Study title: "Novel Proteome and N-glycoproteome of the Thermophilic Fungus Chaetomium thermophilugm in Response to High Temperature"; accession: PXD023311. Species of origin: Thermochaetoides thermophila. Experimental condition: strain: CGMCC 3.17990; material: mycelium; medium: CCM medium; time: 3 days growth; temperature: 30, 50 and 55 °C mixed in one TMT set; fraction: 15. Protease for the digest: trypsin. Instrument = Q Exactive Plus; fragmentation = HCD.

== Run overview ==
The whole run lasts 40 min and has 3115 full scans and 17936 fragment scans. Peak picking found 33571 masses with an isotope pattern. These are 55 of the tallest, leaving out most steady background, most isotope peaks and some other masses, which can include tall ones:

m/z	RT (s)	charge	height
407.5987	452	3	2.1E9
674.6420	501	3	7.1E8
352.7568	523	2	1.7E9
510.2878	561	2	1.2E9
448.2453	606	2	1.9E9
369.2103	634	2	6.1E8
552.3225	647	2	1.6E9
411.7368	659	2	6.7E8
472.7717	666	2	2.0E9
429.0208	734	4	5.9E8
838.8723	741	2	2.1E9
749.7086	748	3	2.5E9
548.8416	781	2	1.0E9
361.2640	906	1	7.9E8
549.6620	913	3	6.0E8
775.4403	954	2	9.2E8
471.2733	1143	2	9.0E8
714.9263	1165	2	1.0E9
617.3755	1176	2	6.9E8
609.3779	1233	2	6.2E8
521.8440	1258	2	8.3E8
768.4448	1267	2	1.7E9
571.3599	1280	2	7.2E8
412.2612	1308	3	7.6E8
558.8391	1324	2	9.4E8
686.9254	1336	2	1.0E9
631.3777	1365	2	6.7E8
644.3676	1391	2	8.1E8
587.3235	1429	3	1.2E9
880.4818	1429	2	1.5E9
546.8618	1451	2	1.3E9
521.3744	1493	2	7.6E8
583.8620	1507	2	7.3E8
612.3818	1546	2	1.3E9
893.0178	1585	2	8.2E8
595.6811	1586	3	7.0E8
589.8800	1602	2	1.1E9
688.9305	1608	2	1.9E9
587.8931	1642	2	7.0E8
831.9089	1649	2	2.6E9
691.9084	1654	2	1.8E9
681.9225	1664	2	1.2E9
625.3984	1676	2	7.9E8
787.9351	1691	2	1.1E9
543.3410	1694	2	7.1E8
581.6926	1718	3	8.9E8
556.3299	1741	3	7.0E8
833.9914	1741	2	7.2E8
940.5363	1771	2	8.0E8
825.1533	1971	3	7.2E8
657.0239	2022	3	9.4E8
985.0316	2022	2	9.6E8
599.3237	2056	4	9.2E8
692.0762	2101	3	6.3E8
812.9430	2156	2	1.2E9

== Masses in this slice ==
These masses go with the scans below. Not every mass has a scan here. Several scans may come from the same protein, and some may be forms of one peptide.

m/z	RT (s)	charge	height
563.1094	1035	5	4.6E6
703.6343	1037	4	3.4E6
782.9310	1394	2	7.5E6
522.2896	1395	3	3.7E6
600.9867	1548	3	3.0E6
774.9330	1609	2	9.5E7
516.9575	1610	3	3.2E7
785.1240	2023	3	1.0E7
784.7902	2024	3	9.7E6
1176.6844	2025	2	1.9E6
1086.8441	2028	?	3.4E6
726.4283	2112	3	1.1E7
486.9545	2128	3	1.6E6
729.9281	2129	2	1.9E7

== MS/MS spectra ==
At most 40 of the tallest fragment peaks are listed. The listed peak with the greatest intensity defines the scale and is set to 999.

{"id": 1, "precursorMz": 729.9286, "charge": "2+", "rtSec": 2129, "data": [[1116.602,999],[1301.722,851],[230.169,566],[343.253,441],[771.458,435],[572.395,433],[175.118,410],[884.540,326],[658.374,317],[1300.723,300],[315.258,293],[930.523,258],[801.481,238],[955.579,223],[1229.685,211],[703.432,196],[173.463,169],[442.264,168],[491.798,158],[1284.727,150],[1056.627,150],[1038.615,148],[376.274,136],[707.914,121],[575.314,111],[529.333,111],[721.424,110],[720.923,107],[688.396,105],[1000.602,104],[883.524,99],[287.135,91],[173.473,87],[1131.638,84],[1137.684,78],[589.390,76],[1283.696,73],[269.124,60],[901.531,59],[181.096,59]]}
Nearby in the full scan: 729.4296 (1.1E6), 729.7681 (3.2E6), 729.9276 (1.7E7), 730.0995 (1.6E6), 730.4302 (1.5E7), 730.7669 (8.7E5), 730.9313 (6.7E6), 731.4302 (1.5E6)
Best candidate: (+229.16)-IWELIATVER
Estimated confidence: near certain
Source protein: Thioesterase-like protein (CTHT_0068520, G0SH33, Chaetomium thermophilum)
Annotation: 175.118 is y1; 575.314 is y5; 688.396 is y6; 801.481 is y7; 930.523 is y8; 1116.602 is y9; 343.253 is b1; 529.333 is b2; 658.374 is b3; 771.458 is b4; 884.540 is b5; 955.579 is b6; 1056.627 is b7; 1284.727 is b9; 287.135 is y2-NH3; 1038.615 is b7-H2O; 1137.684 is b8-H2O; 315.258 is a1; 720.923 is precursor-H2O 2+; 230.169 is cleaved tag; 721.424 is precursor-H2O 2+ 13C

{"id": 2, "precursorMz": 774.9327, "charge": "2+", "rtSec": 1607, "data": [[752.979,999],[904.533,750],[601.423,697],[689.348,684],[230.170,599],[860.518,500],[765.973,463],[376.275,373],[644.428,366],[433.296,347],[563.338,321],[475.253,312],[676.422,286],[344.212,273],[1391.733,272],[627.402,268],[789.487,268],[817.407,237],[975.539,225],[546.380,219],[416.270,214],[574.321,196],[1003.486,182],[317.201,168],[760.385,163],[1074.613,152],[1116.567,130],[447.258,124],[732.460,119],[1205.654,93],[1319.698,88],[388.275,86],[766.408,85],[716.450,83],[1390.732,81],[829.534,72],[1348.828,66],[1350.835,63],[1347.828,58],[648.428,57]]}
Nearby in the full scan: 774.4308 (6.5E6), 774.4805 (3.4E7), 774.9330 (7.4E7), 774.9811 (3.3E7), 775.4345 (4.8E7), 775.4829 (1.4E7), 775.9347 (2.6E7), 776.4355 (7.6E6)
Best candidate: (+229.16)-NMVDAGWLGK(+229.16)
Estimated confidence: near certain
Source protein: 3-hydroxybutyryl-CoA dehydrogenase-like protein (CTHT_0029120, G0S824, Chaetomium thermophilum)
Annotation: 376.275 is y1; 433.296 is y2; 546.380 is y3; 732.460 is y4; 789.487 is y5; 860.518 is y6; 975.539 is y7; 1074.613 is y8; 1205.654 is y9; 344.212 is b1; 475.253 is b2; 574.321 is b3; 689.348 is b4; 760.385 is b5; 817.407 is b6; 1003.486 is b7; 1116.567 is b8; 416.270 is y2-NH3; 447.258 is a2; 230.170 is cleaved tag

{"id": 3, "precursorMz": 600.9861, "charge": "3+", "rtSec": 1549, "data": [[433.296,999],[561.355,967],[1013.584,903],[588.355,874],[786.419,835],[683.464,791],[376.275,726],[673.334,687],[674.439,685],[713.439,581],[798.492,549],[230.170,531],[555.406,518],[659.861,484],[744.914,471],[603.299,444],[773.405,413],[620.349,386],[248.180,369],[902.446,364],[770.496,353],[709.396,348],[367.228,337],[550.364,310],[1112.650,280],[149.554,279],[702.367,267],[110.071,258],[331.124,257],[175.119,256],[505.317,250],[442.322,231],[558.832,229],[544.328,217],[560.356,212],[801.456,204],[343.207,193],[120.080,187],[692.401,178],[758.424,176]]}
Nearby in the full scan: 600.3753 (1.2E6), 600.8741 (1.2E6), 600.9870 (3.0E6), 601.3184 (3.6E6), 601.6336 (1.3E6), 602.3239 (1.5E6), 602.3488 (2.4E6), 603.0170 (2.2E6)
Best candidate: (+229.16)-EAGQ(+0.98)GLLEAVGHYAR
Estimated confidence: very likely
Source protein: Peptidase C14 caspase domain-containing protein (CTHT_0074520, G0SI51, Chaetomium thermophilum)
Annotation: 175.119 is y1; 603.299 is y5; 702.367 is y6; 773.405 is y7; 902.446 is y8; 673.334 is b5; 786.419 is b6; 758.424 is a6; 110.071 is imm(H); 230.170 is cleaved tag

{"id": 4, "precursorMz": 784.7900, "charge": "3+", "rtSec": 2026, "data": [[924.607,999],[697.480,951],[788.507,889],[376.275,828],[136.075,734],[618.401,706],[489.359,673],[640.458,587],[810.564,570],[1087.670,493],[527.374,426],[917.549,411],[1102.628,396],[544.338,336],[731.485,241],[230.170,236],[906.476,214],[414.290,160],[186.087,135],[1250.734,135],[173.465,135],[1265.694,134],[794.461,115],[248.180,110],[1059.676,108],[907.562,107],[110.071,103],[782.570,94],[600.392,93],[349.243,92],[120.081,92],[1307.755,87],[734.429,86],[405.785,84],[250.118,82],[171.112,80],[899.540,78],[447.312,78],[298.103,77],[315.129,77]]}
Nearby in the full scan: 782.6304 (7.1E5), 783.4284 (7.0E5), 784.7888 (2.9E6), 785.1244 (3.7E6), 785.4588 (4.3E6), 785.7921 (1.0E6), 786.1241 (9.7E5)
Best candidate: (+229.16)-ALLIGINYYGQEGLELK(+229.16)
Estimated confidence: near certain
Source protein: Peptidase C14 caspase domain-containing protein (CTHT_0074520, G0SI51, Chaetomium thermophilum)
Annotation: 376.275 is y1; 489.359 is y2; 618.401 is y3; 731.485 is y4; 788.507 is y5; 917.549 is y6; 1102.628 is y8; 1265.694 is y9; 414.290 is b2; 527.374 is b3; 640.458 is b4; 697.480 is b5; 810.564 is b6; 924.607 is b7; 1087.670 is b8; 1250.734 is b9; 1307.755 is b10; 600.392 is y3-H2O; 899.540 is y6-H2O; 782.570 is a6; 1059.676 is a8; 171.112 is internal IG; 186.087 is internal GQ; 315.129 is internal GQE; 136.075 is imm(Y); 230.170 is cleaved tag

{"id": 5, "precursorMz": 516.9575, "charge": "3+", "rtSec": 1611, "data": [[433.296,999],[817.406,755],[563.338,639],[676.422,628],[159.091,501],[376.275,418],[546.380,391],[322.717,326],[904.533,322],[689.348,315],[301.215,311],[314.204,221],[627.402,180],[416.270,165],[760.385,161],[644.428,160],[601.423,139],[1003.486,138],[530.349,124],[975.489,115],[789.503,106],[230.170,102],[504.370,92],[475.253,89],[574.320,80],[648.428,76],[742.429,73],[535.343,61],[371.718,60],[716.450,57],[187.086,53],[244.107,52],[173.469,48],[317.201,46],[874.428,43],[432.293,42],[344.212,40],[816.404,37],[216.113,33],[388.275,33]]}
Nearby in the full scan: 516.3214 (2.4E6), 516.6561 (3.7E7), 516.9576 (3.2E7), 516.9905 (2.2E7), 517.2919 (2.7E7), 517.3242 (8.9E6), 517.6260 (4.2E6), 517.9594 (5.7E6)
The same neutral mass as scan 2, at another charge and at about the same time. The peaks in common include that scan's b3, b4, b5, b6, b7, y1, y2 and y3.
Best candidate: (+229.16)-NMVDAGWLGK(+229.16)
Estimated confidence: near certain
Source protein: 3-hydroxybutyryl-CoA dehydrogenase-like protein (CTHT_0029120, G0S824, Chaetomium thermophilum)
Annotation: 376.275 is y1; 433.296 is y2; 546.380 is y3; 344.212 is b1; 475.253 is b2; 574.320 is b3; 689.348 is b4; 760.385 is b5; 817.406 is b6; 1003.486 is b7; 416.270 is y2-NH3; 975.489 is a7; 216.113 is internal GW-CO; 244.107 is internal GW; 159.091 is imm(W); 230.170 is cleaved tag

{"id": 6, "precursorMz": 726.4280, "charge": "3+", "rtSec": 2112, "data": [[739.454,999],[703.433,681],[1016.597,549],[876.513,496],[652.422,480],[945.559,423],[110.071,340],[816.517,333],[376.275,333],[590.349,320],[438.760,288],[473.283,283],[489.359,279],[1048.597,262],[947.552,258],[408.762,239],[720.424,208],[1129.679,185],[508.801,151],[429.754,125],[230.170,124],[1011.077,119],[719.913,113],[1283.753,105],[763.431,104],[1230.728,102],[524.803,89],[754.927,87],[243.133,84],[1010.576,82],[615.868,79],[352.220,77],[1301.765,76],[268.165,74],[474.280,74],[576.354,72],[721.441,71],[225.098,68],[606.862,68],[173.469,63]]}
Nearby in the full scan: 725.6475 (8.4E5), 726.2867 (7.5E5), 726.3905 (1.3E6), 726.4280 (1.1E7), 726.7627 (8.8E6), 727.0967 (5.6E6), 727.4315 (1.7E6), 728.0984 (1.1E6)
Best candidate: (+229.16)-GFGVLLEAITAHSYLK(+229.16)
Estimated confidence: near certain
Source protein: Uncharacterized protein (CTHT_0071690, G0SFQ1, Chaetomium thermophilum)
Annotation: 376.275 is y1; 489.359 is y2; 652.422 is y3; 739.454 is y4; 876.513 is y5; 438.760 is y5 2+; 947.552 is y6; 474.280 is y6 2+; 1048.597 is y7; 524.803 is y7 2+; 590.349 is b4; 703.433 is b5; 816.517 is b6; 945.559 is b7; 1016.597 is b8; 1129.679 is b9; 1230.728 is b10; 1301.765 is b11; 719.913 is b12 2+; 763.431 is b13 2+; 721.441 is y4-H2O; 429.754 is y5-H2O 2+; 1283.753 is b11-H2O; 720.424 is precursor-H2O 3+; 225.098 is internal HS; 243.133 is internal LE; 110.071 is imm(H); 230.170 is cleaved tag

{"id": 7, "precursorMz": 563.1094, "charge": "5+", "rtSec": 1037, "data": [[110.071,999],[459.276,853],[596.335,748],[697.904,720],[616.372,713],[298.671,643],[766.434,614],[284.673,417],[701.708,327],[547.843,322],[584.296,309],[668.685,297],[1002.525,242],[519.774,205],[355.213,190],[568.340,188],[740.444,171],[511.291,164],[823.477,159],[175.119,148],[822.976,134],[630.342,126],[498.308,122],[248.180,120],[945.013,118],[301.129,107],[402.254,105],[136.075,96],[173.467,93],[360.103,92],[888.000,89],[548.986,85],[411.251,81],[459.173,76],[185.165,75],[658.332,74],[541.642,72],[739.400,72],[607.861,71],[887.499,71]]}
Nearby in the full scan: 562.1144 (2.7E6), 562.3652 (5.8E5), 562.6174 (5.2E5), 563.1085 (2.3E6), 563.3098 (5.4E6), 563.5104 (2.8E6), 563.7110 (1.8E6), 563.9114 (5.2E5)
Best candidate: (+229.16)-TAGHIVDDEIHYHVVRPLQAGVR
Estimated confidence: near certain
Source protein: Peptidase C14 caspase domain-containing protein (CTHT_0074520, G0SI51, Chaetomium thermophilum)
Annotation: 175.119 is y1; 740.444 is y7; 498.308 is y9 2+; 547.843 is y10 2+; 616.372 is y11 2+; 411.251 is y11 3+; 697.904 is y12 2+; 766.434 is y13 2+; 511.291 is y13 3+; 822.976 is y14 2+; 548.986 is y14 3+; 887.499 is y15 2+; 945.013 is y16 2+; 630.342 is y16 3+; 1002.525 is y17 2+; 668.685 is y17 3+; 701.708 is y18 3+; 739.400 is y19 3+; 402.254 is b2; 459.276 is b3; 596.335 is b4; 298.671 is b4 2+; 355.213 is b5 2+; 519.774 is b8 2+; 584.296 is b9 2+; 607.861 is y11-NH3 2+; 568.340 is a4; 301.129 is internal HY; 360.103 is internal DDE; 459.173 is internal VDDE; 110.071 is imm(H); 136.075 is imm(Y); 823.477 is y14 2+ 13C; 888.000 is y15 2+ 13C

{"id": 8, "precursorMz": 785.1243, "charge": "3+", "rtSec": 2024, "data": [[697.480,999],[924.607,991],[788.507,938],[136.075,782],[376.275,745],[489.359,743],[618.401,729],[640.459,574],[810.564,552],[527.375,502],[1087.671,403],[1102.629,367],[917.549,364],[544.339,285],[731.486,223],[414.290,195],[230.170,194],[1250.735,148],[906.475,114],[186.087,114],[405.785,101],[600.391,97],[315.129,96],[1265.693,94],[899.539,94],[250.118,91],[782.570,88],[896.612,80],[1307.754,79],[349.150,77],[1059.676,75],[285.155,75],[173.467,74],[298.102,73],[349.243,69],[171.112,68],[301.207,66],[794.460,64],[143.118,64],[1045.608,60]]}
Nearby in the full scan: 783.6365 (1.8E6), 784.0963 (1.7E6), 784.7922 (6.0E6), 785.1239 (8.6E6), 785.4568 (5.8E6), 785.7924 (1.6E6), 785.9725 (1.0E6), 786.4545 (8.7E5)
Best candidate: (+229.16)-ALLIGINYYGQEGLELK(+229.16) selected as M+1
Estimated confidence: near certain
Source protein: Peptidase C14 caspase domain-containing protein (CTHT_0074520, G0SI51, Chaetomium thermophilum)
Annotation: 376.275 is y1; 489.359 is y2; 618.401 is y3; 731.486 is y4; 788.507 is y5; 917.549 is y6; 1045.608 is y7; 1102.629 is y8; 1265.693 is y9; 301.207 is b1; 414.290 is b2; 527.375 is b3; 640.459 is b4; 697.480 is b5; 810.564 is b6; 924.607 is b7; 1087.671 is b8; 1250.735 is b9; 1307.754 is b10; 600.391 is y3-H2O; 899.539 is y6-H2O; 782.570 is a6; 896.612 is a7; 1059.676 is a8; 143.118 is internal IG-CO; 171.112 is internal IG; 186.087 is internal GQ; 285.155 is internal GIN; 315.129 is internal GQE; 349.150 is internal YGQ; 136.075 is imm(Y); 230.170 is cleaved tag

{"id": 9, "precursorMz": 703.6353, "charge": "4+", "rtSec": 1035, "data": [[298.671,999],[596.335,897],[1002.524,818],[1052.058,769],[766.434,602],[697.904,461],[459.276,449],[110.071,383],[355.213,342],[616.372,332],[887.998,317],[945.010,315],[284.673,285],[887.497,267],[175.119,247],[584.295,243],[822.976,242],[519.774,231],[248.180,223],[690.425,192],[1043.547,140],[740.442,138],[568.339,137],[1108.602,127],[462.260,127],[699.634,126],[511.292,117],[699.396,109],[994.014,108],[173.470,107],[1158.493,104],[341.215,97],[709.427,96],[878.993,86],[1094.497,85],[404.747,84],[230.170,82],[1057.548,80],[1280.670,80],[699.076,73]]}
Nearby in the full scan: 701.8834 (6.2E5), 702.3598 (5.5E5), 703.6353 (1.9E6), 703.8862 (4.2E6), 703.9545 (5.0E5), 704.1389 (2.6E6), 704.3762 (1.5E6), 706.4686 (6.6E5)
The same neutral mass as scan 7, at another charge and at about the same time. Shared peaks include that scan's y11 2+, y12 2+, y13 2+, y13 3+, y14 2+, y15 2+, y16 2+ and y17 2+.
Best candidate: (+229.16)-TAGHIVDDEIHYHVVRPLQAGVR
Estimated confidence: near certain
Source protein: Peptidase C14 caspase domain-containing protein (CTHT_0074520, G0SI51, Chaetomium thermophilum)
Annotation: 175.119 is y1; 740.442 is y7; 616.372 is y11 2+; 697.904 is y12 2+; 766.434 is y13 2+; 511.292 is y13 3+; 822.976 is y14 2+; 887.497 is y15 2+; 945.010 is y16 2+; 1002.524 is y17 2+; 1052.058 is y18 2+; 1108.602 is y19 2+; 459.276 is b3; 596.335 is b4; 298.671 is b4 2+; 355.213 is b5 2+; 404.747 is b6 2+; 462.260 is b7 2+; 519.774 is b8 2+; 584.295 is b9 2+; 1280.670 is b10; 994.014 is y17-NH3 2+; 1043.547 is y18-NH3 2+; 568.339 is a4; 110.071 is imm(H); 230.170 is cleaved tag; 887.998 is y15 2+ 13C

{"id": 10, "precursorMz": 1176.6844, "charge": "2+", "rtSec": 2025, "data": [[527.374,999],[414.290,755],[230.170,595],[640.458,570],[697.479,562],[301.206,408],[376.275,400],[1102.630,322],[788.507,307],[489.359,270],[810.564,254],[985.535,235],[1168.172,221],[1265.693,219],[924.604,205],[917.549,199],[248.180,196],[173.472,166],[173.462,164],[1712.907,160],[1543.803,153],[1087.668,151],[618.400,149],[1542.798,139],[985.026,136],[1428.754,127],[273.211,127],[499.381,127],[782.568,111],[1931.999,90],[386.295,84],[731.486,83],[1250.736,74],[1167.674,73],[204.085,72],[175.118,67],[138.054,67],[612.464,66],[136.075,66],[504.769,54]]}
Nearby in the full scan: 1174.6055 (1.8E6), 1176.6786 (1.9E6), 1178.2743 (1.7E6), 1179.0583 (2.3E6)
Same neutral mass as scan 4, in a different charge state and at about the same time. Shared peaks include scan 4's y1, y2, y3, y4, y5, y6, y8 and y9.
Best candidate: (+229.16)-ALLIGINYYGQEGLELK(+229.16)
Estimated confidence: near certain
Source protein: Peptidase C14 caspase domain-containing protein (CTHT_0074520, G0SI51, Chaetomium thermophilum)
Annotation: 376.275 is y1; 489.359 is y2; 618.400 is y3; 731.486 is y4; 788.507 is y5; 917.549 is y6; 1102.630 is y8; 1265.693 is y9; 1428.754 is y10; 1542.798 is y11; 1712.907 is y13; 301.206 is b1; 414.290 is b2; 527.374 is b3; 640.458 is b4; 697.479 is b5; 810.564 is b6; 924.604 is b7; 1087.668 is b8; 1250.736 is b9; 273.211 is a1; 386.295 is a2; 499.381 is a3; 612.464 is a4; 782.568 is a6; 1167.674 is precursor-H2O 2+; 1168.172 is precursor-NH3 2+; 136.075 is imm(Y); 230.170 is cleaved tag; 1543.803 is y11 13C

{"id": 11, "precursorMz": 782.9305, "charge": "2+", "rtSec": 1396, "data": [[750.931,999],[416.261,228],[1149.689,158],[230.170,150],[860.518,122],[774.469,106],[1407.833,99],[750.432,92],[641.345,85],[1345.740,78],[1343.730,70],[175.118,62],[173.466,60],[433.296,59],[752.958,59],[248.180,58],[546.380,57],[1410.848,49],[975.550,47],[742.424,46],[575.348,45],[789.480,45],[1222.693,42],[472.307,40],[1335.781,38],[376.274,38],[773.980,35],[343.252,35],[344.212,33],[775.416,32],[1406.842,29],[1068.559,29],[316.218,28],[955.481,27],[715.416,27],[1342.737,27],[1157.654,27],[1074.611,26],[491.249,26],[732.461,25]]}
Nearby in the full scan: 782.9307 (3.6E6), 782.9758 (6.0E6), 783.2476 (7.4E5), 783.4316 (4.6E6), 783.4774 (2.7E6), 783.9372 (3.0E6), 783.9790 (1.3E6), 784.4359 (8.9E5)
Against scan 2, the neutral mass is about 16.00 Da heavier. Shared peaks include scan 2's y1, y2, y3, y4, y5, y6, y7 and y8. Moved by the same mass: scan 2's b2 to 491.249.
Best candidate: (+229.16)-NM(+15.99)VDAGWLGK(+229.16)
Estimated confidence: near certain
Source protein: 3-hydroxybutyryl-CoA dehydrogenase-like protein (CTHT_0029120, G0S824, Chaetomium thermophilum)
Annotation: 376.274 is y1; 433.296 is y2; 546.380 is y3; 732.461 is y4; 789.480 is y5; 860.518 is y6; 975.550 is y7; 1074.611 is y8; 344.212 is b1; 491.249 is b2; 1157.654 is y9-CH4SO; 641.345 is b4-CH4SO; 955.481 is b7-CH4SO; 1068.559 is b8-CH4SO; 316.218 is a1; 750.931 is precursor-CH4SO 2+; 230.170 is cleaved tag

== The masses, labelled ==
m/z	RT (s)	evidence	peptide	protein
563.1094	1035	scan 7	(+229.16)-TAGHIVDDEIHYHVVRPLQAGVR	Peptidase C14 caspase domain-containing protein (G0SI51)
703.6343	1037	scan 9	(+229.16)-TAGHIVDDEIHYHVVRPLQAGVR	Peptidase C14 caspase domain-containing protein (G0SI51)
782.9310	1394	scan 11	(+229.16)-NM(+15.99)VDAGWLGK(+229.16)	3-hydroxybutyryl-CoA dehydrogenase-like protein (G0S824)
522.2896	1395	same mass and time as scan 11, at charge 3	(+229.16)-NM(+15.99)VDAGWLGK(+229.16)	3-hydroxybutyryl-CoA dehydrogenase-like protein (G0S824)
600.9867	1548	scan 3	(+229.16)-EAGQ(+0.98)GLLEAVGHYAR	Peptidase C14 caspase domain-containing protein (G0SI51)
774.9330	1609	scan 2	(+229.16)-NMVDAGWLGK(+229.16)	3-hydroxybutyryl-CoA dehydrogenase-like protein (G0S824)
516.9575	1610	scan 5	(+229.16)-NMVDAGWLGK(+229.16)	3-hydroxybutyryl-CoA dehydrogenase-like protein (G0S824)
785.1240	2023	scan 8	(+229.16)-ALLIGINYYGQEGLELK(+229.16) selected as M+1	Peptidase C14 caspase domain-containing protein (G0SI51)
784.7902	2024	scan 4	(+229.16)-ALLIGINYYGQEGLELK(+229.16)	Peptidase C14 caspase domain-containing protein (G0SI51)
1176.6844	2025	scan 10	(+229.16)-ALLIGINYYGQEGLELK(+229.16)	Peptidase C14 caspase domain-containing protein (G0SI51)
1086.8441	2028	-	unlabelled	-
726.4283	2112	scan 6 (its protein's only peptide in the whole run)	(+229.16)-GFGVLLEAITAHSYLK(+229.16)	Uncharacterized protein (G0SFQ1) (rests on one peptide)
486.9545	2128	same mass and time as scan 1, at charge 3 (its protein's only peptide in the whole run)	(+229.16)-IWELIATVER	Thioesterase-like protein (G0SH33) (rests on one peptide)
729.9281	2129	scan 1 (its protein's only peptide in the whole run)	(+229.16)-IWELIATVER	Thioesterase-like protein (G0SH33) (rests on one peptide)

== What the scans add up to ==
- Scans 3, 4, 7, 8, 9 and 10: 3 peptides of Peptidase C14 caspase domain-containing protein (CTHT_0074520, G0SI51, Chaetomium thermophilum). These scans cover residues 118-134, 229-251 and 285-299 of its 412 residues.